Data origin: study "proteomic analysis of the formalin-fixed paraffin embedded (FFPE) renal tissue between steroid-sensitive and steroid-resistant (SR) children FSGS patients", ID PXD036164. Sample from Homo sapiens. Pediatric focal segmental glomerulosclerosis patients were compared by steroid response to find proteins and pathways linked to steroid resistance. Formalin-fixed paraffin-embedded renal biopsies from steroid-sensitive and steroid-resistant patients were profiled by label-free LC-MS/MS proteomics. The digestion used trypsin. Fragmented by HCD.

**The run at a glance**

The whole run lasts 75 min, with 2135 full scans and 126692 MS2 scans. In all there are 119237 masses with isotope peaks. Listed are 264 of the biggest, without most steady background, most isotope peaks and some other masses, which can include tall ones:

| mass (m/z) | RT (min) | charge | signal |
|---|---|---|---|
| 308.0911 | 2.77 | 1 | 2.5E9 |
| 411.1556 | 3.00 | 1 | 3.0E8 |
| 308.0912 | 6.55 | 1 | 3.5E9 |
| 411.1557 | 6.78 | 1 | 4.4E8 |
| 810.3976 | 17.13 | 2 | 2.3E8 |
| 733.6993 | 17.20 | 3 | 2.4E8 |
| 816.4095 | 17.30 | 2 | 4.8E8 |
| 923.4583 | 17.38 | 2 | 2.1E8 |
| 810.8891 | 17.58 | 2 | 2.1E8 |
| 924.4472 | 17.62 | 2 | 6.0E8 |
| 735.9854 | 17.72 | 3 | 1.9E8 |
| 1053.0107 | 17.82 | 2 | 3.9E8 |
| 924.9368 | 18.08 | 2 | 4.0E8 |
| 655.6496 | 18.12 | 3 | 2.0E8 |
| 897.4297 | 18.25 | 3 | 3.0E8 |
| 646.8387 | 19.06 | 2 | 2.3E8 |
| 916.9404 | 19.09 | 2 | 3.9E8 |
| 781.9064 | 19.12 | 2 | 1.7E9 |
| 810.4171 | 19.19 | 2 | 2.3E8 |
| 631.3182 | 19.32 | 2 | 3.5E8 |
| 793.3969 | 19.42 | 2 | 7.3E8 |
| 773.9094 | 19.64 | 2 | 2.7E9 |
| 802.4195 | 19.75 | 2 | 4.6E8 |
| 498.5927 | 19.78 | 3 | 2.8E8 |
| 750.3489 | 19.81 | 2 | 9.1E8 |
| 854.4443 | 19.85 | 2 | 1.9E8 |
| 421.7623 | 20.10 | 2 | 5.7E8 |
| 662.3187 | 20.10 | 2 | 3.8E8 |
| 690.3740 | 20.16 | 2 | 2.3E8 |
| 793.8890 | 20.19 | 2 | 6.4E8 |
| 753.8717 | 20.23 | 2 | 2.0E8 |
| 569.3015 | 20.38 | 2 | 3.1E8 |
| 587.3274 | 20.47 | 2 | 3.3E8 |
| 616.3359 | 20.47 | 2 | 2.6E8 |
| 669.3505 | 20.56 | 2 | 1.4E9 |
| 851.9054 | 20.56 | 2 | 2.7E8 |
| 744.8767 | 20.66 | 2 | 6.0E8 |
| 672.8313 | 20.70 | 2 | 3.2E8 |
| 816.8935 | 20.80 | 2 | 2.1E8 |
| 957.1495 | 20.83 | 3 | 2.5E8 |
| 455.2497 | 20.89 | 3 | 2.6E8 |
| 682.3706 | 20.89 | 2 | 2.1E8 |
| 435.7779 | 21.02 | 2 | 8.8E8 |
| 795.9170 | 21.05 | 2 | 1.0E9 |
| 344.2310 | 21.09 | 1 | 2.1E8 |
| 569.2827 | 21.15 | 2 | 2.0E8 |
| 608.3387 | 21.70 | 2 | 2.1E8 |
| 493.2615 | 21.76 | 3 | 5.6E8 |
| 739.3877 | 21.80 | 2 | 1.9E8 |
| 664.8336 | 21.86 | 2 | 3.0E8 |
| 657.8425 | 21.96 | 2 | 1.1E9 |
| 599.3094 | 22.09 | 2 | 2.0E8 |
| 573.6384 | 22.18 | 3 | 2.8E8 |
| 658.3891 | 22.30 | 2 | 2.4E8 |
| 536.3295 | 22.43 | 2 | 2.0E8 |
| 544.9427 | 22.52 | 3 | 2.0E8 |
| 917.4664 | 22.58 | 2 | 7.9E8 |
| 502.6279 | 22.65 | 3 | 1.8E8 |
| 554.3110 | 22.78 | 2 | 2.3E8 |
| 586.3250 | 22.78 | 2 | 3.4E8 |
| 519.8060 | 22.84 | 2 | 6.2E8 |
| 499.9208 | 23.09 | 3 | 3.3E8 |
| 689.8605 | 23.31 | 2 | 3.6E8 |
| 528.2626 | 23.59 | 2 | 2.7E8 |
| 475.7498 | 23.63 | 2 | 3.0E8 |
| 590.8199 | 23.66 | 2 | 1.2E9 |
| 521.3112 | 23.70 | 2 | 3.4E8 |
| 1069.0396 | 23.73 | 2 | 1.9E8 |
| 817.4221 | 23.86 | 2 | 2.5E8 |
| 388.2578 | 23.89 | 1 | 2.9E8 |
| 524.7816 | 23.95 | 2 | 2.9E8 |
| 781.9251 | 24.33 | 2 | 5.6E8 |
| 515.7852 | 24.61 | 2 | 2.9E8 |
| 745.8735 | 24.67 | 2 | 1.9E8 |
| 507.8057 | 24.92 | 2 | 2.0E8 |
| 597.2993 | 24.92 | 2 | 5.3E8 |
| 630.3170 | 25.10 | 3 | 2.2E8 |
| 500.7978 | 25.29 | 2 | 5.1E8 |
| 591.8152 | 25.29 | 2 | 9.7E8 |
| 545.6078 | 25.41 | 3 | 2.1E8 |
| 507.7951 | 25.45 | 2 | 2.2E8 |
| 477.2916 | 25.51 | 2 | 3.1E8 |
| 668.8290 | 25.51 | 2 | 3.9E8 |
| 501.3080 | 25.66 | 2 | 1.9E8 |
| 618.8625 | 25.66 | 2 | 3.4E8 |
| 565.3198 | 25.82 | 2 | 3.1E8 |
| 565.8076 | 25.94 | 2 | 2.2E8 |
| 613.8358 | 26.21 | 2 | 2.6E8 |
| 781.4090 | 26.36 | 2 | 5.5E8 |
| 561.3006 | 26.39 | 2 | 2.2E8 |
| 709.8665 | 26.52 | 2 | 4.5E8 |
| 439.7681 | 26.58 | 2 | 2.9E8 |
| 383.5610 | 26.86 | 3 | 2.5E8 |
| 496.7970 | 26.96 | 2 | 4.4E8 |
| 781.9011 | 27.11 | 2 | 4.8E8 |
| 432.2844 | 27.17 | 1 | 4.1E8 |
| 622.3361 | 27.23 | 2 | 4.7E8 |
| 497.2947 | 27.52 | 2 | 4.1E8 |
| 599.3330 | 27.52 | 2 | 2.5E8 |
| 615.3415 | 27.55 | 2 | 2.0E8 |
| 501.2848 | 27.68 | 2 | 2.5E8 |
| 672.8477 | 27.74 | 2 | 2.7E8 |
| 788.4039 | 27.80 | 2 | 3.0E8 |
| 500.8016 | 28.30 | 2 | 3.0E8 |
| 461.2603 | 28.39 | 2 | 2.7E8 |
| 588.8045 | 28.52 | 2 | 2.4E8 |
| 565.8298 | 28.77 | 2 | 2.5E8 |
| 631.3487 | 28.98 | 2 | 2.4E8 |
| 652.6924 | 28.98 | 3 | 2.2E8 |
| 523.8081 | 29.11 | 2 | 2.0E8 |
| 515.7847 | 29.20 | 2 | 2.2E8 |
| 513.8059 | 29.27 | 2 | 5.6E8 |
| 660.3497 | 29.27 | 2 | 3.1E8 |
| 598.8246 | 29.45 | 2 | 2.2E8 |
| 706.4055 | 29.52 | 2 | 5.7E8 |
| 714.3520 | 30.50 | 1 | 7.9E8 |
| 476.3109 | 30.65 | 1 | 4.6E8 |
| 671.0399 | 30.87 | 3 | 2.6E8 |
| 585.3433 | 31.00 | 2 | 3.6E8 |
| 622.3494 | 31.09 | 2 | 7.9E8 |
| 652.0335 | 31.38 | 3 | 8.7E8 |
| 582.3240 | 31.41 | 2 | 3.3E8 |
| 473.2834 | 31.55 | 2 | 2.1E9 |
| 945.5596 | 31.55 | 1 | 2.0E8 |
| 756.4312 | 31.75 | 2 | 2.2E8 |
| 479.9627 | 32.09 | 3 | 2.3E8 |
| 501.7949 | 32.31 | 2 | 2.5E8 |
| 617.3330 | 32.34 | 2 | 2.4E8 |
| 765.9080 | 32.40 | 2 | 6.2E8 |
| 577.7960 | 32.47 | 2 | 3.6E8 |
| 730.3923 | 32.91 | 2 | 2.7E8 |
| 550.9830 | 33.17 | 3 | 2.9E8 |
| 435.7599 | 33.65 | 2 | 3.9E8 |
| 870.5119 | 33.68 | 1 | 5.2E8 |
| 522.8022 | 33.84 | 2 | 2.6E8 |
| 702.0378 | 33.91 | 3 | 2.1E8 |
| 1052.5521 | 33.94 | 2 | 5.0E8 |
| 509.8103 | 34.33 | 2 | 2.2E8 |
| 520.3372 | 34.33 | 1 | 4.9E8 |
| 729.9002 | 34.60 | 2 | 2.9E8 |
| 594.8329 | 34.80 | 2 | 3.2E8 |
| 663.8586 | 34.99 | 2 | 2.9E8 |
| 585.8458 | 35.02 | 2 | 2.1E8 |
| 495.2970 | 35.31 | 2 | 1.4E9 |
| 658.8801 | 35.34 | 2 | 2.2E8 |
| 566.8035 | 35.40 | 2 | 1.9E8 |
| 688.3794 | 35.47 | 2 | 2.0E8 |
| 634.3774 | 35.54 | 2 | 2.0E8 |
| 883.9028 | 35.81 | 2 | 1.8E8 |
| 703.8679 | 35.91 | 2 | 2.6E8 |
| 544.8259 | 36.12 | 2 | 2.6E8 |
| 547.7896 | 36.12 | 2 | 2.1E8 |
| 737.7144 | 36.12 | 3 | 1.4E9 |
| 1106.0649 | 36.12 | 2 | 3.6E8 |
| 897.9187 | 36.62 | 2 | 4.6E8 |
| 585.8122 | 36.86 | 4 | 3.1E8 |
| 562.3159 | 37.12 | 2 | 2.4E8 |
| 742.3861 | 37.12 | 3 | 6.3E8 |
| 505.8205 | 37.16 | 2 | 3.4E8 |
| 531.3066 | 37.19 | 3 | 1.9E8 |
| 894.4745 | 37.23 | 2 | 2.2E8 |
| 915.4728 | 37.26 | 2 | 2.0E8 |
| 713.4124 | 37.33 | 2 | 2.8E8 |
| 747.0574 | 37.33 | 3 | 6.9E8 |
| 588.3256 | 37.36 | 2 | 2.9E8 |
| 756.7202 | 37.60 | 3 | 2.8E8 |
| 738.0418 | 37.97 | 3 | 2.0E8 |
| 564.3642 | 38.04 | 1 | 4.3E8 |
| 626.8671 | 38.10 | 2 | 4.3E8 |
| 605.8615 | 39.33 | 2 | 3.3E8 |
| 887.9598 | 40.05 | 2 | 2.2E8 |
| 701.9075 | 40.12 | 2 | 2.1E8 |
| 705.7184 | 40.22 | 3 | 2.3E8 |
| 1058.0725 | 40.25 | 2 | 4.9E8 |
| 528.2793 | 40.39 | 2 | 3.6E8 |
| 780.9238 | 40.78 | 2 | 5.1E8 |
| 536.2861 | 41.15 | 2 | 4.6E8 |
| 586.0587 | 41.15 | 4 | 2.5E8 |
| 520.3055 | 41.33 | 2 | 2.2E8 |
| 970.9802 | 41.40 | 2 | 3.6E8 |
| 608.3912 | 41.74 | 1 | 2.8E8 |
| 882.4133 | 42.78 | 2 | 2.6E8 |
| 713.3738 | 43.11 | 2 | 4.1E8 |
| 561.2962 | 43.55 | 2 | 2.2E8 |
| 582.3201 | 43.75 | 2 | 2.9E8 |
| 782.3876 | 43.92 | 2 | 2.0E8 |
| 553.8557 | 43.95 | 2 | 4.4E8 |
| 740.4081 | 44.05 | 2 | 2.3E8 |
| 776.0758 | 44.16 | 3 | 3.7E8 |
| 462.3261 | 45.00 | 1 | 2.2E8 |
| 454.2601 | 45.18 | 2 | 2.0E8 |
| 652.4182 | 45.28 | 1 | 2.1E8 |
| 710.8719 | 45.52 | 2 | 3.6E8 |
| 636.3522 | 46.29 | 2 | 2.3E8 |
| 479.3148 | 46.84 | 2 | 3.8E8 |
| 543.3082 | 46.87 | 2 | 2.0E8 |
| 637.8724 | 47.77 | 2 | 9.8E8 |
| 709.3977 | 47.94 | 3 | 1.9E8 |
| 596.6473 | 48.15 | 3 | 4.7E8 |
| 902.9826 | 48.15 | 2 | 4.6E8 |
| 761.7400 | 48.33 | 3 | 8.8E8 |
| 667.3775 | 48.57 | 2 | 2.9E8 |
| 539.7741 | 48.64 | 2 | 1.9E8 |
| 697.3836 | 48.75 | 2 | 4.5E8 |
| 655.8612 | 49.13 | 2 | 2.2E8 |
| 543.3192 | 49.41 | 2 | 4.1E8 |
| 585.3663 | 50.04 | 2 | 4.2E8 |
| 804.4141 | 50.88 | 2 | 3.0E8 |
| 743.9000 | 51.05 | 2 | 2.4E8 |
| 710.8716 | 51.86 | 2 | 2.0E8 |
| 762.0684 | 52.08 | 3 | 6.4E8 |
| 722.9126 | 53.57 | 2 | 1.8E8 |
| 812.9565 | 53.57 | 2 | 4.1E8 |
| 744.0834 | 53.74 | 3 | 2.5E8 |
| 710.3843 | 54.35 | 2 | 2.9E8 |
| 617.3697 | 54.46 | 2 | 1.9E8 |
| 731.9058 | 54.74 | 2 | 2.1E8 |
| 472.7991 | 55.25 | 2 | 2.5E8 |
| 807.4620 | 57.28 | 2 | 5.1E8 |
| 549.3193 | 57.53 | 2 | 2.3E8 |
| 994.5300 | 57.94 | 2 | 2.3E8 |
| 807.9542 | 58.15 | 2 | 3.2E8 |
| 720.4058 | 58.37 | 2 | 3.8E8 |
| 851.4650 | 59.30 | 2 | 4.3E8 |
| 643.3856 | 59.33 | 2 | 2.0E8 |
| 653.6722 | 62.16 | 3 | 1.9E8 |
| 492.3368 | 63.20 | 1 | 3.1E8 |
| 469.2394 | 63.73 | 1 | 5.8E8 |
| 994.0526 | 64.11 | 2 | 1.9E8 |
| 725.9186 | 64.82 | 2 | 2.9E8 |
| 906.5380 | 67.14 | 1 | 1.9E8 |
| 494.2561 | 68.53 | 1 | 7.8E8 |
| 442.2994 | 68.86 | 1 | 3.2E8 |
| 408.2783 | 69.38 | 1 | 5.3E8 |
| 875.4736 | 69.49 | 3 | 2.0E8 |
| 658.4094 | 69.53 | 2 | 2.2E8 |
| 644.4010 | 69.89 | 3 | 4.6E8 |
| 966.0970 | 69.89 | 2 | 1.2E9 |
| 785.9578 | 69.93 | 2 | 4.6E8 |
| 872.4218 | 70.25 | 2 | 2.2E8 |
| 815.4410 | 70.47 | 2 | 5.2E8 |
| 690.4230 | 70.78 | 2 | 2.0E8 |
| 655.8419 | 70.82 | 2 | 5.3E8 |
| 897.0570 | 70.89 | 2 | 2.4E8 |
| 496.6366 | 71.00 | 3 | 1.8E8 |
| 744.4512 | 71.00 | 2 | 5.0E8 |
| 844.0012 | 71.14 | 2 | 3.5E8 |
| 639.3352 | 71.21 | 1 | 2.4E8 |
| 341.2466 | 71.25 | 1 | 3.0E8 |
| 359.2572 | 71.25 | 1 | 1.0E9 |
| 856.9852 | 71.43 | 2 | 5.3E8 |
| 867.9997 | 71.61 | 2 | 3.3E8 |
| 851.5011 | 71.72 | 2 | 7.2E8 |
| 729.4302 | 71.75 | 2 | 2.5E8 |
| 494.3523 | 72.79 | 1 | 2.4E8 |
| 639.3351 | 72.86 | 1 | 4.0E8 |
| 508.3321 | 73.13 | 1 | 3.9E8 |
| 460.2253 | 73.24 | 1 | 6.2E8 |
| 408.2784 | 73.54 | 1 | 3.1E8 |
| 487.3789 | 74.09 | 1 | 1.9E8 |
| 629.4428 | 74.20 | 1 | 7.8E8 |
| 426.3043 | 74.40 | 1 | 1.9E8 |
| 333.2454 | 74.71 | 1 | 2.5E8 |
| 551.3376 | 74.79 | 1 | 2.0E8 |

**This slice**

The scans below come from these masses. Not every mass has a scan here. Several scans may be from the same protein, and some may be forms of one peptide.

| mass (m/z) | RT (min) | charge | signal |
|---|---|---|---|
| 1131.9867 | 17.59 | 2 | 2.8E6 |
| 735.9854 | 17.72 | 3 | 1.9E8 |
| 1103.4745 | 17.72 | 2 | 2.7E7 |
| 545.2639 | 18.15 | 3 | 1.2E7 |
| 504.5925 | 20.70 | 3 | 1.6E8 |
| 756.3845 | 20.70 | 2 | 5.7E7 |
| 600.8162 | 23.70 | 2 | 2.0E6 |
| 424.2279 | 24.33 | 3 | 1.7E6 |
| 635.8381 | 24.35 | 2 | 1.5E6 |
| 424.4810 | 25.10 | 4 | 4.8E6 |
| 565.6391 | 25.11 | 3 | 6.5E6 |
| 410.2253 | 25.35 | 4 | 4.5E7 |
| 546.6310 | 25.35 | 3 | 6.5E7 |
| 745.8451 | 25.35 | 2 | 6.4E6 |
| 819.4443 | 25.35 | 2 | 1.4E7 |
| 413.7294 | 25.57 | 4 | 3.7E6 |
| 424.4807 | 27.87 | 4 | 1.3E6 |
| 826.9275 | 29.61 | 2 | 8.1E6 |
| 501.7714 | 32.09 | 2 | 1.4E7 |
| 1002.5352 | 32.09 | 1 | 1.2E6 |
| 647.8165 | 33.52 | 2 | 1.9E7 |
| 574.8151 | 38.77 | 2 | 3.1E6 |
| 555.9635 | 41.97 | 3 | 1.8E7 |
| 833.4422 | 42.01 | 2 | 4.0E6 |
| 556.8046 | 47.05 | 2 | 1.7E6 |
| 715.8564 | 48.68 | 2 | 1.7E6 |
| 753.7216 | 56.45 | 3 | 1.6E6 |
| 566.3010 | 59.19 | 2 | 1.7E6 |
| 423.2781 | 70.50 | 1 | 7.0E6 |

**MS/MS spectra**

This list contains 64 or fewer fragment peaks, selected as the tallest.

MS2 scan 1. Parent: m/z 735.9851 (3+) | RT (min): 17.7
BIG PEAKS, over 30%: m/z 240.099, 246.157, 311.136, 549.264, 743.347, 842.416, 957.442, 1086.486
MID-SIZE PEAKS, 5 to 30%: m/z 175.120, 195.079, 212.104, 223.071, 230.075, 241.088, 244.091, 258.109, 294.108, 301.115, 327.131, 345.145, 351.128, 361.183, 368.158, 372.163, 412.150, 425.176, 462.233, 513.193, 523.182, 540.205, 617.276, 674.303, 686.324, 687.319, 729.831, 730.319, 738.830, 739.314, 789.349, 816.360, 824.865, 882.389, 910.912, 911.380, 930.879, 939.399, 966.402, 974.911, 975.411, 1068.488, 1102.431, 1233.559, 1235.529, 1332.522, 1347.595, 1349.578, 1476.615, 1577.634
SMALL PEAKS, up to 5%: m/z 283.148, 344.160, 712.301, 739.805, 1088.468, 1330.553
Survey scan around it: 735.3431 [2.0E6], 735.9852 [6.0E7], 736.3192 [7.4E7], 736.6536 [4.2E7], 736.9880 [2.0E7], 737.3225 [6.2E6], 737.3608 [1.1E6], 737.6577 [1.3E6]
Assignment: EQAGGDATENFEDVGHSTDAR, firm, 99%
From: Cytochrome b5 (CYB5A, P00167)
Fragment matches: 175.12 = y1, 246.16 = y2, 361.18 = y3, 462.23 = y4, 549.26 = y5, 686.32 = y6, 743.35 = y7, 842.42 = y8, 957.44 = y9, 1086.49 = y10, 1233.56 = y11, 617.28 = y11(2+), 1347.60 = y12, 674.30 = y12(2+), 738.83 = y13(2+), 789.35 = y14(2+), 824.87 = y15(2+), 939.40 = y18(2+), 974.91 = y19(2+), 258.11 = b2, 344.16 = y3-NH3, 816.36 = y15-NH3(2+), 930.88 = y18-NH3(2+), 966.40 = y19-NH3(2+), 240.10 = b2-H2O, 311.14 = b3-H2O, 368.16 = b4-H2O, 425.18 = b5-H2O, 540.21 = b6-H2O, 301.12 = AGGD internal, 975.41 = y19(2+) iso1

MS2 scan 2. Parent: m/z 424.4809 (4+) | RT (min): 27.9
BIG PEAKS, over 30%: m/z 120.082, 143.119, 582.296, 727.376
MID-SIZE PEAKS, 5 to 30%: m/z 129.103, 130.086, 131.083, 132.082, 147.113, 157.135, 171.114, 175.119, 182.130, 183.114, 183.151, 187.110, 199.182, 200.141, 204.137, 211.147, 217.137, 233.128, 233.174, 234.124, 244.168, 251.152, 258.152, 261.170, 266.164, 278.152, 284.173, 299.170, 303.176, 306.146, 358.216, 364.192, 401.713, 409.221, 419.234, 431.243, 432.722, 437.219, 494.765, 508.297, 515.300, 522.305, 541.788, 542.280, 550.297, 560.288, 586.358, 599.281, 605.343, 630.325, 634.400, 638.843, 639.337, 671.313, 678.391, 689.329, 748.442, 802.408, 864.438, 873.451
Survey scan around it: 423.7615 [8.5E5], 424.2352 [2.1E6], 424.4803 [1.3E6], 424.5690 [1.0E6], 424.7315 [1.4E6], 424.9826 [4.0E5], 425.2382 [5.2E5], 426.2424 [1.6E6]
Assignment: (cam)-TFIIGELHPDDRPK, fair, 70%
From: Cytochrome b5 (CYB5A, P00167), if the peptide is right
Fragment matches: 147.11 = y1, 244.17 = y2, 515.30 = y4, 258.15 = y4(2+), 630.33 = y5, 727.38 = y6, 364.19 = y6(2+), 864.44 = y7, 432.72 = y7(2+), 582.30 = y10(2+), 638.84 = y11(2+), 306.15 = b2, 419.23 = b3, 129.10 = y1-H2O, 130.09 = y1-NH3, 131.08 = a1, 278.15 = a2, 437.22 = GELH internal, 120.08 = immonium F

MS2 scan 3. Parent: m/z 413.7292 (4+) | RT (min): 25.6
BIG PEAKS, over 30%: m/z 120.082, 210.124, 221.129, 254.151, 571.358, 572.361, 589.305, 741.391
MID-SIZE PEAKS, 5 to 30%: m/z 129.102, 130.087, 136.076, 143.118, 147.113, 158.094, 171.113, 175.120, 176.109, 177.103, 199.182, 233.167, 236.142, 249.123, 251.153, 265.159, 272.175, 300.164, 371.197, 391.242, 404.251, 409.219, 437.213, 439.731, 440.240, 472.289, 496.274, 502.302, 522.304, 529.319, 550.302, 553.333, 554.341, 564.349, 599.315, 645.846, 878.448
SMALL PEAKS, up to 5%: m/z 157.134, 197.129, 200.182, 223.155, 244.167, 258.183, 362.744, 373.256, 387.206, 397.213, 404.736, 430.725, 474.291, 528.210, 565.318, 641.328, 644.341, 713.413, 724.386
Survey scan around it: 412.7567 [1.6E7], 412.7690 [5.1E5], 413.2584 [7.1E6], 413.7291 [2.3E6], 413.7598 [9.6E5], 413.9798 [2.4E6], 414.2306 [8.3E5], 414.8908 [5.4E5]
Assignment: TFIIGELHPDD(me)RPK, fair, 65%; or TFIIGELHPDDR(me)PK, speculative, 20%
The site of the modification is ambiguous.
From: Cytochrome b5 (CYB5A, P00167)
Fragment matches (top candidate): 147.11 = y1, 244.17 = y2, 529.32 = y4, 265.16 = y4(2+), 644.34 = y5, 741.39 = y6, 371.20 = y6(2+), 878.45 = y7, 439.73 = y7(2+), 496.27 = y8(2+), 589.31 = y10(2+), 645.85 = y11(2+), 249.12 = b2, 129.10 = y1-H2O, 130.09 = y1-NH3, 430.73 = y7-H2O(2+), 221.13 = a2, 409.22 = parent-H2O(4+), 437.21 = GELH internal, 120.08 = immonium F

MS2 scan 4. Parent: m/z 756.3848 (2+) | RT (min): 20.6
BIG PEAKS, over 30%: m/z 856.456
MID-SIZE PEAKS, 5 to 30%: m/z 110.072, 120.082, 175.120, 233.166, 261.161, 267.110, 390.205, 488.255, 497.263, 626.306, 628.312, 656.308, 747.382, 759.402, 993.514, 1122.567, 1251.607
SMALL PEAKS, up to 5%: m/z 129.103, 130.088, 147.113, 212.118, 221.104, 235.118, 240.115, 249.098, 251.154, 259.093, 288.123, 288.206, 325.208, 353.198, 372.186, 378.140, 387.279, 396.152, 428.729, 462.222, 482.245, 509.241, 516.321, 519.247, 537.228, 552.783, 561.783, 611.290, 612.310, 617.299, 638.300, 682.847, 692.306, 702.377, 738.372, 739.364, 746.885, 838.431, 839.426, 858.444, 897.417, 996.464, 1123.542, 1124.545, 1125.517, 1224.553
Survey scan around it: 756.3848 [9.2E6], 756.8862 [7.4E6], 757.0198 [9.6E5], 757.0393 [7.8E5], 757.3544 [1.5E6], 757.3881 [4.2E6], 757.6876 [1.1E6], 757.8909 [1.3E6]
Assignment: FLEEHPGGEEVLR, firm, 99%
From: Cytochrome b5 (CYB5A, P00167)
Fragment matches: 175.12 = y1, 288.21 = y2, 387.28 = y3, 516.32 = y4, 702.38 = y6, 759.40 = y7, 856.46 = y8, 428.73 = y8(2+), 993.51 = y9, 497.26 = y9(2+), 1122.57 = y10, 561.78 = y10(2+), 1251.61 = y11, 626.31 = y11(2+), 682.85 = y12(2+), 261.16 = b2, 390.21 = b3, 519.25 = b4, 656.31 = b5, 1224.55 = b11, 839.43 = y8-NH3, 488.26 = y9-H2O(2+), 552.78 = y10-H2O(2+), 617.30 = y11-H2O(2+), 638.30 = b5-H2O, 233.17 = a2, 628.31 = a5, 747.38 = parent-H2O(2+), 235.12 = HP internal, 249.10 = EH-H2O internal, 259.09 = EE internal, 267.11 = EH internal, 378.14 = EEH-H2O internal, 396.15 = EEH internal, 509.24 = LEEH internal, 110.07 = immonium H, 120.08 = immonium F

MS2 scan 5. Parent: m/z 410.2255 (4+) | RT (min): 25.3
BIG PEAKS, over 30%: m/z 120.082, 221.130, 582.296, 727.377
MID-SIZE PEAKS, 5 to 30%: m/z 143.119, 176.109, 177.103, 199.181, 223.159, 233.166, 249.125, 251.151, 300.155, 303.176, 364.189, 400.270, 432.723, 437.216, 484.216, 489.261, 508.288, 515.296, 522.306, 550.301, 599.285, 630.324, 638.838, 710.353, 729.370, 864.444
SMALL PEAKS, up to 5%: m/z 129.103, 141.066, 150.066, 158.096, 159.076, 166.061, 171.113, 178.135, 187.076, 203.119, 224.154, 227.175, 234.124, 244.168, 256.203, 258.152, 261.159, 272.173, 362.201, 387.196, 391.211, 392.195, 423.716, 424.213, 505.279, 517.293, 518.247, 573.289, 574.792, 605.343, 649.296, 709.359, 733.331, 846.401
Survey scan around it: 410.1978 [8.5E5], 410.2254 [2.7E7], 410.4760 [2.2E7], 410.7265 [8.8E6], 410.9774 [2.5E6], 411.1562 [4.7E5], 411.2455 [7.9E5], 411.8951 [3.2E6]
Assignment: TFIIGELHPDDRPK, firm, 99%
From: Cytochrome b5 (CYB5A, P00167)
Fragment matches: 244.17 = y2, 400.27 = y3, 515.30 = y4, 258.15 = y4(2+), 630.32 = y5, 727.38 = y6, 364.19 = y6(2+), 864.44 = y7, 432.72 = y7(2+), 489.26 = y8(2+), 582.30 = y10(2+), 638.84 = y11(2+), 249.13 = b2, 129.10 = y1-H2O, 709.36 = y6-H2O, 710.35 = y6-NH3, 423.72 = y7-H2O(2+), 424.21 = y7-NH3(2+), 573.29 = y10-H2O(2+), 221.13 = a2, 143.12 = IG-CO internal, 171.11 = IG internal, 199.18 = II-CO internal, 223.16 = LH-CO internal, 227.18 = II internal, 233.17 = FI-CO internal, 251.15 = LH internal, 261.16 = FI internal, 300.16 = IGE internal, 437.22 = GELH internal, 484.22 = PDDR internal, 120.08 = immonium F

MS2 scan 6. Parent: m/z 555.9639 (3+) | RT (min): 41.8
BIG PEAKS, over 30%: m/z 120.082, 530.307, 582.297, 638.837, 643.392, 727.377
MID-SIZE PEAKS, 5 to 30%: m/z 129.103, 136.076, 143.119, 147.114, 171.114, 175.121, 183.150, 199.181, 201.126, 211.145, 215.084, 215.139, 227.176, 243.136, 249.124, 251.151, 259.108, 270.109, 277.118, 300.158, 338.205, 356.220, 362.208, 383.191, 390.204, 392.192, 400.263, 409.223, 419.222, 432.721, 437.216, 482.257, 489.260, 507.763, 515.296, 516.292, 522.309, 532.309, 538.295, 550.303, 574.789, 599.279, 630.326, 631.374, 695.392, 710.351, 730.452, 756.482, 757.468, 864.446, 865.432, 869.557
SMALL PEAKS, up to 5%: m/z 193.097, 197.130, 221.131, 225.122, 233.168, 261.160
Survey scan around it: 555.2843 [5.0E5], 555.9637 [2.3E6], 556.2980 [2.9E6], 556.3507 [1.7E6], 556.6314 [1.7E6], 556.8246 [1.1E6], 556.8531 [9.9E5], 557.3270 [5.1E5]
Compared with scan 5, the neutral mass is about 28.00 Da heavier. Shared peaks include that scan's y4, y5, y6, y7, y7(2+), y8(2+), y10(2+) and y11(2+). Moved by the same mass: that scan's b2 to 277.12.
Assignment: (fo)-TFIIGELHPDDRPK, good, 85%
From: Cytochrome b5 (CYB5A, P00167)
Fragment matches: 147.11 = y1, 400.26 = y3, 515.30 = y4, 630.33 = y5, 727.38 = y6, 864.45 = y7, 432.72 = y7(2+), 489.26 = y8(2+), 582.30 = y10(2+), 638.84 = y11(2+), 277.12 = b2, 390.20 = b3, 129.10 = y1-H2O, 710.35 = y6-NH3, 259.11 = b2-H2O, 249.12 = a2, 362.21 = a3, 143.12 = IG-CO internal, 171.11 = IG internal, 199.18 = II-CO internal, 215.14 = EL-CO internal, 225.12 = EL-H2O internal, 227.18 = II internal, 233.17 = FI-CO internal, 243.14 = EL internal, 251.15 = LH internal, 261.16 = FI internal, 300.16 = IGE internal, 437.22 = GELH internal, 120.08 = immonium F

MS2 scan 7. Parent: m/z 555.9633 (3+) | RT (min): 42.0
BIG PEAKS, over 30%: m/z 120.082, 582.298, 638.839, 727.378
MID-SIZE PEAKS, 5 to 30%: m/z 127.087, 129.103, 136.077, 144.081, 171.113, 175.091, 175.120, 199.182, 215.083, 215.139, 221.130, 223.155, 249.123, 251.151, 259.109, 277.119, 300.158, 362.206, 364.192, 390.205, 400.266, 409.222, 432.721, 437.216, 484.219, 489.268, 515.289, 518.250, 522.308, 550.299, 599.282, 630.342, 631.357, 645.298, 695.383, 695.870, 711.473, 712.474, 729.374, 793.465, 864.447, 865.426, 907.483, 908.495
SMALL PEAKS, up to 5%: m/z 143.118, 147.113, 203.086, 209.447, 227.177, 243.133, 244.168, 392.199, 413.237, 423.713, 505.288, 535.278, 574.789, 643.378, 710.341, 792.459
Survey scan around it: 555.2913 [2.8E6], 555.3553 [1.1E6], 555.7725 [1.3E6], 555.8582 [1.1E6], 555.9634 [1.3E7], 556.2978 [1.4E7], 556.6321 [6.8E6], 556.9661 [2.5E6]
Same precursor as scan 6 and at about the same time. Recurring here: scan 6's y3, y4, y6, y7, y7(2+), y8(2+), y10(2+) and y11(2+).
Assignment: (fo)-TFIIGELHPDDRPK, good, 85%
From: Cytochrome b5 (CYB5A, P00167)
Fragment matches: 147.11 = y1, 244.17 = y2, 400.27 = y3, 515.29 = y4, 727.38 = y6, 364.19 = y6(2+), 864.45 = y7, 432.72 = y7(2+), 489.27 = y8(2+), 582.30 = y10(2+), 638.84 = y11(2+), 695.38 = y12(2+), 277.12 = b2, 390.21 = b3, 129.10 = y1-H2O, 423.71 = y7-H2O(2+), 259.11 = b2-H2O, 249.12 = a2, 362.21 = a3, 143.12 = IG-CO internal, 171.11 = IG internal, 199.18 = II-CO internal, 215.14 = EL-CO internal, 223.16 = LH-CO internal, 227.18 = II internal, 243.13 = EL internal, 251.15 = LH internal, 300.16 = IGE internal, 437.22 = GELH internal, 484.22 = PDDR internal, 120.08 = immonium F

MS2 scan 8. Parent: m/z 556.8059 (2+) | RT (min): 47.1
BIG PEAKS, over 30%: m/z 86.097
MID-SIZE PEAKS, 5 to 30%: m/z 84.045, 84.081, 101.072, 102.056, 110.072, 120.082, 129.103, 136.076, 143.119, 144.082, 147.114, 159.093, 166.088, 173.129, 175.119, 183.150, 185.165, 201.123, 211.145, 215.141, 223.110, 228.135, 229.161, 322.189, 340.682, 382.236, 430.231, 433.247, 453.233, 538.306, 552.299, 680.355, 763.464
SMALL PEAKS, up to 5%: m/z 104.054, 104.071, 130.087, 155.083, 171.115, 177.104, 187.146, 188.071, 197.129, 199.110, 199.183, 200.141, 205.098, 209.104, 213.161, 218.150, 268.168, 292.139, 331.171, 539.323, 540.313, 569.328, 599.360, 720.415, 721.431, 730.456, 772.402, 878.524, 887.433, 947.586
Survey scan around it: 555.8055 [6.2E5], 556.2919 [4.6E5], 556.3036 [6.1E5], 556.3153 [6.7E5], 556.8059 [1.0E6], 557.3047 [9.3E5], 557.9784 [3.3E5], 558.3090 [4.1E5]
Assignment: AHLMVQPLGF, firm, 99%
From: S-methylmethionine--homocysteine S-methyltransferase BHMT2 (BHMT2, Q9H2M3)
Fragment matches: 166.09 = y1, 223.11 = y2, 433.25 = y4, 209.10 = b2, 322.19 = b3, 453.23 = b4, 552.30 = b5, 680.36 = b6, 340.68 = b6(2+), 205.10 = y2-H2O, 143.12 = LG-CO internal, 171.12 = LG internal, 183.15 = PL-CO internal, 200.14 = VQ-CO internal, 211.15 = PL internal, 228.14 = VQ internal, 268.17 = PLG internal, 84.05 = immonium Q-NH3, 86.10 = immonium L/I, 101.07 = immonium Q, 104.05 = immonium M, 110.07 = immonium H, 120.08 = immonium F

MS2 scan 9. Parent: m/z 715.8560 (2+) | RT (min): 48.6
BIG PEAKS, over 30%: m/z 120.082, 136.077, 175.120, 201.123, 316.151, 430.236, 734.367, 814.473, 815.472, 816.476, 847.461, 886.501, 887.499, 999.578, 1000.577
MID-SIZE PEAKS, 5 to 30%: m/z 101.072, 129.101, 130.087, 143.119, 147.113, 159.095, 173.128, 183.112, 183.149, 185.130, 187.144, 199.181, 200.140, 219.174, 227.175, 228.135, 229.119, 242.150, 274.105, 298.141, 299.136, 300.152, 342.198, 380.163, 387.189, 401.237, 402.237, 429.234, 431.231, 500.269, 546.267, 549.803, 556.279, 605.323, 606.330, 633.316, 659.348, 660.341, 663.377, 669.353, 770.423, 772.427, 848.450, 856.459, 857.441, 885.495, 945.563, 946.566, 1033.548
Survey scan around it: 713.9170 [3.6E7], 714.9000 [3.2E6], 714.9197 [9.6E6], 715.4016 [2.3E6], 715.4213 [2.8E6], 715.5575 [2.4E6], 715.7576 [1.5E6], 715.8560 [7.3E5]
Assignment: YSFWLTTVEER, firm, 99%
From: Collagen alpha-6(IV) chain (COL4A6, Q14031)
Fragment matches: 175.12 = y1, 633.32 = y5, 734.37 = y6, 847.46 = y7, 1033.55 = y8, 380.16 = b3-H2O, 120.08 = immonium F, 136.08 = immonium Y

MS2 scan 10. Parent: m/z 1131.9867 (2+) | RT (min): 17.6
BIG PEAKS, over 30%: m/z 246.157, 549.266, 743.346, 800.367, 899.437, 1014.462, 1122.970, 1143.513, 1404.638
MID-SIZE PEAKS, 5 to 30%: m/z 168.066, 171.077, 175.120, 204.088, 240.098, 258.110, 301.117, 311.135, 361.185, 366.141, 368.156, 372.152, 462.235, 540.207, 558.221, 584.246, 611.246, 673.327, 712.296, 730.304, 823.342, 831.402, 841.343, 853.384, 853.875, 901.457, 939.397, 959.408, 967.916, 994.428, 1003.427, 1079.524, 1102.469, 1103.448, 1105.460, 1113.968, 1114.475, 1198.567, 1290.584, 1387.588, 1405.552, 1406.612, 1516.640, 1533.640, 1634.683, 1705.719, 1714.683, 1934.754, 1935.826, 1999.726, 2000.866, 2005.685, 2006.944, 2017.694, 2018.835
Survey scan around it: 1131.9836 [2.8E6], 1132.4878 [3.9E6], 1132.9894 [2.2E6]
Against scan 1, this peptide measures about 57.03 Da heavier. Shared peaks include scan 1's b2, y1, y2, y3, y4 and y5. Moved by the same mass: scan 1's y6 to 743.35, y7 to 800.37, y8 to 899.44, y9 to 1014.46, y10 to 1143.51.
Assignment: EQAGGDATENFEDVGH(cam)STDAR, good, 90%
From: Cytochrome b5 (CYB5A, P00167)
Fragment matches: 175.12 = y1, 246.16 = y2, 361.19 = y3, 462.24 = y4, 549.27 = y5, 743.35 = y6, 800.37 = y7, 899.44 = y8, 1014.46 = y9, 1143.51 = y10, 1290.58 = y11, 1404.64 = y12, 1533.64 = y13, 1634.68 = y14, 1705.72 = y15, 853.38 = y15(2+), 939.40 = y17(2+), 967.92 = y18(2+), 1003.43 = y19(2+), 258.11 = b2, 558.22 = b6, 730.30 = b8, 1714.68 = b16, 1387.59 = y12-NH3, 1516.64 = y13-NH3, 959.41 = y18-NH3(2+), 994.43 = y19-H2O(2+), 240.10 = b2-H2O, 311.14 = b3-H2O, 368.16 = b4-H2O, 540.21 = b6-H2O, 611.25 = b7-H2O, 712.30 = b8-H2O, 841.34 = b9-H2O, 1102.47 = b11-H2O, 1103.45 = b11-NH3, 1122.97 = parent-H2O(2+), 301.12 = AGGD internal

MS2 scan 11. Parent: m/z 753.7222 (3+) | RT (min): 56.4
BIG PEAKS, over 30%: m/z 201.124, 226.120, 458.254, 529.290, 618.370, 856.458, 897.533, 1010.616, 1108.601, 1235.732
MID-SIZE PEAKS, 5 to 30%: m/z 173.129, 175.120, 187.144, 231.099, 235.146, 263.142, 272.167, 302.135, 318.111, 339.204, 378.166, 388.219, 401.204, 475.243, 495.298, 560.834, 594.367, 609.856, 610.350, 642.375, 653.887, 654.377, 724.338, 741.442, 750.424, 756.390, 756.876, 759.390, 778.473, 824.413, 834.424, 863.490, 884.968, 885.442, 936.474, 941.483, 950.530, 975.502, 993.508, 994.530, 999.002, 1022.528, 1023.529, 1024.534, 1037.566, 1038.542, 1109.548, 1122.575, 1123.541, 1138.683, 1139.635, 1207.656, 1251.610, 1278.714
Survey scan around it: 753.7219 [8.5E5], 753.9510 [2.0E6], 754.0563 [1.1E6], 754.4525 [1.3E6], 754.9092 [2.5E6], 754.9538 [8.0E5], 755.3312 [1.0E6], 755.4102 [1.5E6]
Relative to scan 4, the neutral mass is about 747.39 Da heavier. Shared peaks include scan 4's y1, y7, y8, y9, y10 and y11.
Assignment: VYDLTK(fo)FLEEHPGGEEVLR, good, 90%
From: Cytochrome b5 (CYB5A, P00167)
Fragment matches: 175.12 = y1, 759.39 = y7, 856.46 = y8, 993.51 = y9, 1122.58 = y10, 1251.61 = y11, 756.39 = y13(2+), 834.42 = y14(2+), 941.48 = y16(2+), 999.00 = y17(2+), 263.14 = b2, 378.17 = b3, 975.50 = y9-H2O, 235.15 = a2

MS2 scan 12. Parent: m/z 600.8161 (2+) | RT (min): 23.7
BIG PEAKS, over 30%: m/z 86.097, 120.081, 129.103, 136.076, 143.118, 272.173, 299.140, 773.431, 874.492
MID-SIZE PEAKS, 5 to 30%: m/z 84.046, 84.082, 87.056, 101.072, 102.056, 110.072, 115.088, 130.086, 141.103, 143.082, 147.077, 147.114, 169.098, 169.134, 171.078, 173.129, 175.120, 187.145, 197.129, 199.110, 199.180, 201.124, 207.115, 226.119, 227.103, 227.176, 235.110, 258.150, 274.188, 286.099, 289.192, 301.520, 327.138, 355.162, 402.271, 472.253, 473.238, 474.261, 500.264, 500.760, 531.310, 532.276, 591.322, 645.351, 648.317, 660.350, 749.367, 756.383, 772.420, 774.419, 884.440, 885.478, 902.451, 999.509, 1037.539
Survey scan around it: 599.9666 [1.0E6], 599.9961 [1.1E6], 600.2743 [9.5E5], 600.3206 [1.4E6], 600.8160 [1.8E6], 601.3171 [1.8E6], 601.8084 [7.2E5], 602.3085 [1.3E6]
Assignment: unknown

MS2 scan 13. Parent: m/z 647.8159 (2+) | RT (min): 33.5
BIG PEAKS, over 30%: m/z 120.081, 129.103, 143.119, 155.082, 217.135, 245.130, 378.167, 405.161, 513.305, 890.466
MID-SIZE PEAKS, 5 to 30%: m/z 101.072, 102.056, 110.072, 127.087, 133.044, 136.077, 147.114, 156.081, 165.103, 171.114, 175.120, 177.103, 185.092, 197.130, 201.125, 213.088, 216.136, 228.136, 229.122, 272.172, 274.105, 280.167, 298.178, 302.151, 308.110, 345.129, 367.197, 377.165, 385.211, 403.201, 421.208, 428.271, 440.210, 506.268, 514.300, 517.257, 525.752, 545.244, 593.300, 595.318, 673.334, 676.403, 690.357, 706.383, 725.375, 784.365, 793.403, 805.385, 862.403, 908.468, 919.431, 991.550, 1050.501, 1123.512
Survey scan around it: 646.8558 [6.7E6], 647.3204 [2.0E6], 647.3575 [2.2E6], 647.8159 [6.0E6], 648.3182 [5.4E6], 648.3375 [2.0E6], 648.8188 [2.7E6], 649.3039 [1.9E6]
Assignment: PFC(cam)PSLSKPDF, firm, 99%
From: S-methylmethionine--homocysteine S-methyltransferase BHMT2 (BHMT2, Q9H2M3)
Fragment matches: 378.17 = y3, 506.27 = y4, 593.30 = y5, 706.38 = y6, 793.40 = y7, 890.47 = y8, 1050.50 = y9, 525.75 = y9(2+), 245.13 = b2, 405.16 = b3, 217.14 = a2, 377.17 = a3, 280.17 = PSL-H2O internal, 298.18 = PSL internal, 385.21 = PSLS internal, 513.31 = PSLSK internal, 120.08 = immonium F, 133.04 = immonium C(cam)

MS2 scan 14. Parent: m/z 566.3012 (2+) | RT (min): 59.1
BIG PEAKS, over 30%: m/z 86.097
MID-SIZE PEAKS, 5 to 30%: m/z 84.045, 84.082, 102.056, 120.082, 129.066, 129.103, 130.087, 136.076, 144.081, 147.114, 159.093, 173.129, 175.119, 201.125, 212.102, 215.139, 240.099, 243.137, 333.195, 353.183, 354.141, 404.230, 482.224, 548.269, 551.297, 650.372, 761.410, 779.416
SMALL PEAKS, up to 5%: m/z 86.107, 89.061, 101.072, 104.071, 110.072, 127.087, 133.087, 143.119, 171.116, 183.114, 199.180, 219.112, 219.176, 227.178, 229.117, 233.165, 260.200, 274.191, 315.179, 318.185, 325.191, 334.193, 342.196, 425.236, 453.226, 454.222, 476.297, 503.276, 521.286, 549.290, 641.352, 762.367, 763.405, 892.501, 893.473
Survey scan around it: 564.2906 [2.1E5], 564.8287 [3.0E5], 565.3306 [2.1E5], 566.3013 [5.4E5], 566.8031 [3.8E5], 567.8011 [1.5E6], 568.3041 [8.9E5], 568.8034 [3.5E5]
Assignment: (pyro)-QQLEVFAWK, firm, 99%
From: S-methylmethionine--homocysteine S-methyltransferase BHMT2 (BHMT2, Q9H2M3)
Fragment matches: 147.11 = y1, 333.20 = y2, 404.23 = y3, 551.30 = y4, 650.37 = y5, 779.42 = y6, 892.50 = y7, 240.10 = b2, 353.18 = b3, 482.22 = b4, 129.10 = y1-H2O, 130.09 = y1-NH3, 761.41 = y6-H2O, 84.05 = a1, 212.10 = a2, 325.19 = a3, 215.14 = LE-CO internal, 219.11 = FA internal, 243.14 = LE internal, 318.19 = VFA internal, 84.08 = immonium K-NH3, 86.10 = immonium L/I, 101.07 = immonium Q, 102.06 = immonium E, 120.08 = immonium F, 159.09 = immonium W

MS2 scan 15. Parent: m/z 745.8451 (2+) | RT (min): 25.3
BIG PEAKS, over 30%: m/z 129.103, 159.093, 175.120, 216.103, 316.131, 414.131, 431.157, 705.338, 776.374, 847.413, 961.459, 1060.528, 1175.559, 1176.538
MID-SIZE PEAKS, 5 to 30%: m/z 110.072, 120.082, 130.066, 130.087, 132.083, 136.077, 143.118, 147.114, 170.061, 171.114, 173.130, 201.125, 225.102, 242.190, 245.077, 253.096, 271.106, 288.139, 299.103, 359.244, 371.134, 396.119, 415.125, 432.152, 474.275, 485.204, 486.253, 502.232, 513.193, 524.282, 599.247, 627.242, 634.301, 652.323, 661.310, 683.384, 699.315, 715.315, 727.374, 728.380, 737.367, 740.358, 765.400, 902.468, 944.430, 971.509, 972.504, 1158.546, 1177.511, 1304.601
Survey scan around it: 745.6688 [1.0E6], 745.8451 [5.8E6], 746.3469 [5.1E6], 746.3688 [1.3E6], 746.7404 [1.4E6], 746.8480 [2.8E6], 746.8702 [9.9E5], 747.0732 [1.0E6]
Assignment: WEDVNAAAC(cam)DLAR, firm, 99%
From: S-methylmethionine--homocysteine S-methyltransferase BHMT2 (BHMT2, Q9H2M3)
Fragment matches: 175.12 = y1, 359.24 = y3, 474.28 = y4, 634.30 = y5, 705.34 = y6, 776.37 = y7, 847.41 = y8, 961.46 = y9, 1060.53 = y10, 1175.56 = y11, 1304.60 = y12, 316.13 = b2, 431.16 = b3, 715.32 = b6, 944.43 = y9-NH3, 627.24 = b5-NH3, 288.14 = a2, 245.08 = ED internal, 159.09 = immonium W

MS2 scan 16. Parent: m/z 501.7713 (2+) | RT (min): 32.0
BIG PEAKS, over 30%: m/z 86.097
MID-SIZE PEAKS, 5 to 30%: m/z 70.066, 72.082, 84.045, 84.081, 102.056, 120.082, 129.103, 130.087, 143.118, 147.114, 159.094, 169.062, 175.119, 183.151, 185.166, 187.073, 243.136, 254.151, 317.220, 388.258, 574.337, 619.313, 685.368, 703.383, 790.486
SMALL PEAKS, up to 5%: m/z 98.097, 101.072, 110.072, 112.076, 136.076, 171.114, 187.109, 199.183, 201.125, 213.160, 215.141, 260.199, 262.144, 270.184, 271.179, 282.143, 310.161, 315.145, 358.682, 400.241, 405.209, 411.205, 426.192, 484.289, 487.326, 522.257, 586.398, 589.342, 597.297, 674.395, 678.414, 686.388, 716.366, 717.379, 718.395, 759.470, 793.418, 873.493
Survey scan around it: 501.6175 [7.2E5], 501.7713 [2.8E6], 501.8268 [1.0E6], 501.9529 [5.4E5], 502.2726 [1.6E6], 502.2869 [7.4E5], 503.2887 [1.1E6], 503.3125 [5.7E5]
Assignment: EGLEWAGLK, firm, 99%
From: S-methylmethionine--homocysteine S-methyltransferase BHMT2 (BHMT2, Q9H2M3)
Fragment matches: 147.11 = y1, 260.20 = y2, 317.22 = y3, 388.26 = y4, 574.34 = y5, 703.38 = y6, 873.49 = y8, 187.07 = b2, 129.10 = y1-H2O, 130.09 = y1-NH3, 685.37 = y6-H2O, 169.06 = b2-H2O, 282.14 = b3-H2O, 102.06 = a1, 143.12 = GL-CO internal, 171.11 = GL internal, 215.14 = LE-CO internal, 243.14 = LE internal, 315.15 = WAG internal, 84.05 = immonium E-H2O, 84.08 = immonium K-NH3, 86.10 = immonium L/I, 159.09 = immonium W

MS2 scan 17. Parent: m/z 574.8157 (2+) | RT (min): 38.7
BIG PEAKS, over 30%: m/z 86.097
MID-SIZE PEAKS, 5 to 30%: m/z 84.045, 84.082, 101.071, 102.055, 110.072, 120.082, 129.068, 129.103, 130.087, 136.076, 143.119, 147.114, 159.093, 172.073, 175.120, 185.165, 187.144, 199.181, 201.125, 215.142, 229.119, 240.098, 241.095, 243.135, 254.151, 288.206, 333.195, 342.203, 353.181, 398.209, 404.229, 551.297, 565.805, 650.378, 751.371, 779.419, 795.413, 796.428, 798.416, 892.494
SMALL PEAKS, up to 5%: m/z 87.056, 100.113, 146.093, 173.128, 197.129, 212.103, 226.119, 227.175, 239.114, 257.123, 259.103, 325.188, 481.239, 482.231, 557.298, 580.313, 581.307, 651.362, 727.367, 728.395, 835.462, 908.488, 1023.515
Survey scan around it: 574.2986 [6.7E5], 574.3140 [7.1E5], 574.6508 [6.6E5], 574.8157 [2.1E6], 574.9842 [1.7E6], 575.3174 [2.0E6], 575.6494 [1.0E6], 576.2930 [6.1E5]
Against scan 14, this peptide measures about 17.03 Da heavier. Shared peaks include that scan's y1, y2, y3, y4, y5, y6 and y7. Moved by the same mass: scan 14's b2 to 257.12.
Assignment: QQLEVFAWK, firm, 99%
From: S-methylmethionine--homocysteine S-methyltransferase BHMT2 (BHMT2, Q9H2M3)
Fragment matches: 147.11 = y1, 333.20 = y2, 404.23 = y3, 551.30 = y4, 650.38 = y5, 779.42 = y6, 892.49 = y7, 257.12 = b2, 129.10 = y1-H2O, 130.09 = y1-NH3, 239.11 = b2-H2O, 240.10 = b2-NH3, 353.18 = b3-NH3, 481.24 = b4-H2O, 482.23 = b4-NH3, 580.31 = b5-H2O, 727.37 = b6-H2O, 798.42 = b7-H2O, 101.07 = a1, 565.81 = parent-H2O(2+), 201.13 = EV-CO internal, 215.14 = LE-CO internal, 229.12 = EV internal, 243.14 = LE internal, 342.20 = LEV internal, 84.05 = immonium E-H2O, 84.08 = immonium K-NH3, 86.10 = immonium L/I, 102.06 = immonium E, 120.08 = immonium F, 159.09 = immonium W

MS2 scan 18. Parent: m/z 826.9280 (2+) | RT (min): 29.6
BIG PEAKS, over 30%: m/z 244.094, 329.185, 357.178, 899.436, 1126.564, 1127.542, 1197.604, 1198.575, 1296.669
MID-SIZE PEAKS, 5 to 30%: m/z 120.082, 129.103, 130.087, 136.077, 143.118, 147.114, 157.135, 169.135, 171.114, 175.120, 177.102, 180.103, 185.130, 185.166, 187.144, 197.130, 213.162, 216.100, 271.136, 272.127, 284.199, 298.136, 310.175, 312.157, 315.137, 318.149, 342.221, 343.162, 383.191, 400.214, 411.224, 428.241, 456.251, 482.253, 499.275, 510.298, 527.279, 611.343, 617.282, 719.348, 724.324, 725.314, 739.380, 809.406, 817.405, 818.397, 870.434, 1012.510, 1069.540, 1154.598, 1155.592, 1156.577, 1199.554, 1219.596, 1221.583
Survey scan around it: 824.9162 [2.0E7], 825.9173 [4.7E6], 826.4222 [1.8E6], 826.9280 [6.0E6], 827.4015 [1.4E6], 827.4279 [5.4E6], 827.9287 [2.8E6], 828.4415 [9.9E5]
Assignment: GDALVAGGIC(cam)QTSIYK, firm, 99%
From: S-methylmethionine--homocysteine S-methyltransferase BHMT2 (BHMT2, Q9H2M3)
Fragment matches: 147.11 = y1, 310.18 = y2, 510.30 = y4, 611.34 = y5, 899.44 = y7, 1012.51 = y8, 1069.54 = y9, 1126.56 = y10, 1197.60 = y11, 1296.67 = y12, 244.09 = b3, 357.18 = b4, 456.25 = b5, 527.28 = b6, 129.10 = y1-H2O, 130.09 = y1-NH3, 216.10 = a3, 329.19 = a4, 143.12 = VA-CO internal, 157.14 = AL-CO internal, 171.11 = VA internal, 185.13 = AL internal, 185.17 = LV-CO internal, 213.16 = LV internal, 284.20 = ALV internal, 136.08 = immonium Y

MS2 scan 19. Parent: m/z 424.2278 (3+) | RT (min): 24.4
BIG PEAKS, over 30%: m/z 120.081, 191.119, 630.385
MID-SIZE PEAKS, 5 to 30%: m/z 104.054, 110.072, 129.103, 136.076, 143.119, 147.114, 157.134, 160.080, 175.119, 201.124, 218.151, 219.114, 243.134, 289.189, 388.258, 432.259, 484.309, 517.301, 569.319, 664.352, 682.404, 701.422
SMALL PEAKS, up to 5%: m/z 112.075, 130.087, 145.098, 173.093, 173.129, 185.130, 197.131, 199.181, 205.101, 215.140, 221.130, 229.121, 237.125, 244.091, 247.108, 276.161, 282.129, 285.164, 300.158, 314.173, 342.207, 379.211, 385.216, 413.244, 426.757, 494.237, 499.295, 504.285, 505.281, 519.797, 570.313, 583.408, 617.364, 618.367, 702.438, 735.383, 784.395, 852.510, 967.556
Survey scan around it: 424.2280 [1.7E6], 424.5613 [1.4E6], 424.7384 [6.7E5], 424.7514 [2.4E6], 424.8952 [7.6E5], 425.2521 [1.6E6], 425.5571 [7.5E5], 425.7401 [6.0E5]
Assignment: MTADGILHTVGR, firm, 99%
From: Solute carrier family 22 member 11 (SLC22A11, Q9NSA0)
Fragment matches: 175.12 = y1, 432.26 = y4, 569.32 = y5, 285.16 = y5(2+), 682.40 = y6, 852.51 = y8, 426.76 = y8(2+), 967.56 = y9, 519.80 = y10(2+), 570.31 = y11(2+), 276.16 = y5-H2O(2+), 205.10 = a2, 104.05 = immonium M, 110.07 = immonium H

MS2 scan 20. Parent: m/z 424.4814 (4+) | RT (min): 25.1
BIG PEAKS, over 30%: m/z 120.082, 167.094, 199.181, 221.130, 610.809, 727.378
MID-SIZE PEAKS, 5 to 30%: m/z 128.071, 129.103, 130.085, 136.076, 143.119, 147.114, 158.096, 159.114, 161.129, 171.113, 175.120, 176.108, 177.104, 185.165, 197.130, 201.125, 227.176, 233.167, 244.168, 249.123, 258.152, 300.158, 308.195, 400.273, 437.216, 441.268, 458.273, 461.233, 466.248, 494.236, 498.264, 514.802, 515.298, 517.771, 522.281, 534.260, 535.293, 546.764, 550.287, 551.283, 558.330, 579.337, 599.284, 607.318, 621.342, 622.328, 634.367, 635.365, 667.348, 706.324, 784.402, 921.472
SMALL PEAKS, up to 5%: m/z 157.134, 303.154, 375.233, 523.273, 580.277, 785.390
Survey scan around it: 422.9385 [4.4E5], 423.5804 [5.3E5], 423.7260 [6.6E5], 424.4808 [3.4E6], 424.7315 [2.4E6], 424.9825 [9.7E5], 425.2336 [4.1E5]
Compared with scan 5, the neutral mass is about 57.02 Da heavier. Shared peaks include scan 5's b2, y2, y3, y4, y4(2+) and y6. Shifted by that mass, divided by the ion's charge: scan 5's y7 to 921.47, y7(2+) to 461.23, y8(2+) to 517.77, y10(2+) to 610.81, y11(2+) to 667.35.
Assignment: TFIIGELH(cam)PDDRPK, fair, 70%
From: Cytochrome b5 (CYB5A, P00167), if the peptide is right
Fragment matches: 147.11 = y1, 244.17 = y2, 400.27 = y3, 515.30 = y4, 258.15 = y4(2+), 727.38 = y6, 921.47 = y7, 461.23 = y7(2+), 517.77 = y8(2+), 610.81 = y10(2+), 667.35 = y11(2+), 249.12 = b2, 129.10 = y1-H2O, 130.09 = y1-NH3, 498.26 = y4-NH3, 221.13 = a2, 143.12 = IG-CO internal, 171.11 = IG internal, 199.18 = II-CO internal, 227.18 = II internal, 300.16 = IGE internal, 437.22 = ELH(cam) internal, 494.24 = GELH(cam) internal, 120.08 = immonium F

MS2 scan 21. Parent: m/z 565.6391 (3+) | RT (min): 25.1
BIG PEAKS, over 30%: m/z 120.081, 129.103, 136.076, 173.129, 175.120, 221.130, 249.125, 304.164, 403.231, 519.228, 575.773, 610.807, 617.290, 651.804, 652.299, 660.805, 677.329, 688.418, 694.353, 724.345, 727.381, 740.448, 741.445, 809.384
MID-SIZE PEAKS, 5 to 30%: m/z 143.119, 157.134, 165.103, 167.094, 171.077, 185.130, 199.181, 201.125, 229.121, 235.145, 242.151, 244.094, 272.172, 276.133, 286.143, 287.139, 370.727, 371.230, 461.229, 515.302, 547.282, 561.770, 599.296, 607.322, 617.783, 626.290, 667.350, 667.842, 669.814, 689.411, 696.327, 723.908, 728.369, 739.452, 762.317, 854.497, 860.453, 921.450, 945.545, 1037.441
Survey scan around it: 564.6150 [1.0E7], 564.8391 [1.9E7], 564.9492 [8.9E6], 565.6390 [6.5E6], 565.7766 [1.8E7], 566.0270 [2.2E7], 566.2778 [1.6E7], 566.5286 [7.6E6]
Assignment: TFIIGELH(cam)PDDRPK, tentative, 40%
From: Cytochrome b5 (CYB5A, P00167), if the peptide is right
Fragment matches: 515.30 = y4, 727.38 = y6, 921.45 = y7, 461.23 = y7(2+), 610.81 = y10(2+), 667.35 = y11(2+), 249.13 = b2, 129.10 = y1-H2O, 221.13 = a2, 120.08 = immonium F

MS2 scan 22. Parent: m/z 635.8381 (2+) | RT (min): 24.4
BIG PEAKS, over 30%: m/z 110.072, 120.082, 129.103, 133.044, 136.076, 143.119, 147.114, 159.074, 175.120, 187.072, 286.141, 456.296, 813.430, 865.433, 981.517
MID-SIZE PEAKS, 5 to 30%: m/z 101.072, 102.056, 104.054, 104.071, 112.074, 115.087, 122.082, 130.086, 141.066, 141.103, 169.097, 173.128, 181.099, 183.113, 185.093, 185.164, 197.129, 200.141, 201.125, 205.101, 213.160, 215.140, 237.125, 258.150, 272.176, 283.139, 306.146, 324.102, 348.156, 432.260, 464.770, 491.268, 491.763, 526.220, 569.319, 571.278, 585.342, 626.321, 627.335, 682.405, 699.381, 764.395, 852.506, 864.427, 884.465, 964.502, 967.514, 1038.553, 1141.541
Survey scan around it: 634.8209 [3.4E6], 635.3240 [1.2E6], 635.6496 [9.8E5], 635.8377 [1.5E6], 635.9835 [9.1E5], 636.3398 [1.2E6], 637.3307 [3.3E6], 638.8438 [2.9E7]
Same neutral mass as scan 19, at another charge and at about the same time. The peaks in common include scan 19's y1, y4, y5, y6 and y8.
Assignment: MTADGILHTVGR, good, 90%
From: Solute carrier family 22 member 11 (SLC22A11, Q9NSA0)
Fragment matches: 175.12 = y1, 432.26 = y4, 569.32 = y5, 682.41 = y6, 852.51 = y8, 205.10 = a2, 104.05 = immonium M, 110.07 = immonium H
Likely also present: GEVITTYC(cam)PANNEPIAR, charge 3, m/z 635.65; its peaks: 187.07 = b2, 286.14 = b3, 456.30 = y4, 585.34 = y5, 699.38 = y6, 813.43 = y7, 884.47 = y8, 981.52 = y9

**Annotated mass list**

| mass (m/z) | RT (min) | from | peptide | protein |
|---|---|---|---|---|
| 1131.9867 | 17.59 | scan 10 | EQAGGDATENFEDVGH(cam)STDAR | CYB5A |
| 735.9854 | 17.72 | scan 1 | EQAGGDATENFEDVGHSTDAR | CYB5A |
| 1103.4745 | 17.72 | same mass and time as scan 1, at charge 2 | EQAGGDATENFEDVGHSTDAR | CYB5A |
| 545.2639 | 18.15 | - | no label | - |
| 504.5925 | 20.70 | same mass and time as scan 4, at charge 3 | FLEEHPGGEEVLR | CYB5A |
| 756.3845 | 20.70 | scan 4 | FLEEHPGGEEVLR | CYB5A |
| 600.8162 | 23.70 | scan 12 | no label | - |
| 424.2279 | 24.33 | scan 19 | MTADGILHTVGR | SLC22A11 |
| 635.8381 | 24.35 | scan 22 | MTADGILHTVGR | SLC22A11 |
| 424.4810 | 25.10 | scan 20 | TFIIGELH(cam)PDDRPK (uncertain) | CYB5A, if the peptide is right |
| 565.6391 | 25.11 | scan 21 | TFIIGELH(cam)PDDRPK (only a guess) | CYB5A, if the peptide is right |
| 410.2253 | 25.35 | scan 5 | TFIIGELHPDDRPK | CYB5A |
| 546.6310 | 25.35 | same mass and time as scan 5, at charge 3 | TFIIGELHPDDRPK | CYB5A |
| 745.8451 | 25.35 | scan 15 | WEDVNAAAC(cam)DLAR | BHMT2 |
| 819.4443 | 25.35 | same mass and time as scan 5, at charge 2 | TFIIGELHPDDRPK | CYB5A |
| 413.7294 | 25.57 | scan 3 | TFIIGELHPDD(me)RPK (site uncertain) | CYB5A |
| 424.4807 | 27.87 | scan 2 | (cam)-TFIIGELHPDDRPK (uncertain) | CYB5A, if the peptide is right |
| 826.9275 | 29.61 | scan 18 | GDALVAGGIC(cam)QTSIYK | BHMT2 |
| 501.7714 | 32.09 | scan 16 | EGLEWAGLK | BHMT2 |
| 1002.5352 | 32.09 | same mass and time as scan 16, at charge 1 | EGLEWAGLK | BHMT2 |
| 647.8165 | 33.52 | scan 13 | PFC(cam)PSLSKPDF | BHMT2 |
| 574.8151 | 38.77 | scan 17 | QQLEVFAWK | BHMT2 |
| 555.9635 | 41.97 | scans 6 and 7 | (fo)-TFIIGELHPDDRPK | CYB5A |
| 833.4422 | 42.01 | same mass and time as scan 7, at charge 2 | (fo)-TFIIGELHPDDRPK | CYB5A |
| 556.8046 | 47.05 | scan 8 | AHLMVQPLGF | BHMT2 |
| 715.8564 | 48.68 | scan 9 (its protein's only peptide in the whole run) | YSFWLTTVEER | COL4A6 (rests on one peptide) |
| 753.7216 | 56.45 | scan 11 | VYDLTK(fo)FLEEHPGGEEVLR | CYB5A |
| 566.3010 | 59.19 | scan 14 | (pyro)-QQLEVFAWK | BHMT2 |
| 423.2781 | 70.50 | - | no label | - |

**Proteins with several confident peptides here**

- Scans 1, 3, 4, 5, 6, 7, 10 and 11: 4 peptides of Cytochrome b5 (CYB5A, P00167). These scans cover residues 34-73 and 78-91 of its 134 residues. Scans 2, 20 and 21 may belong here too.
- Scans 8, 13, 14, 15, 16, 17 and 18: 6 peptides of S-methylmethionine--homocysteine S-methyltransferase BHMT2 (BHMT2, Q9H2M3). These scans cover residues 87-99, 105-120, 134-142, 224-242 and 353-363 of its 363 residues.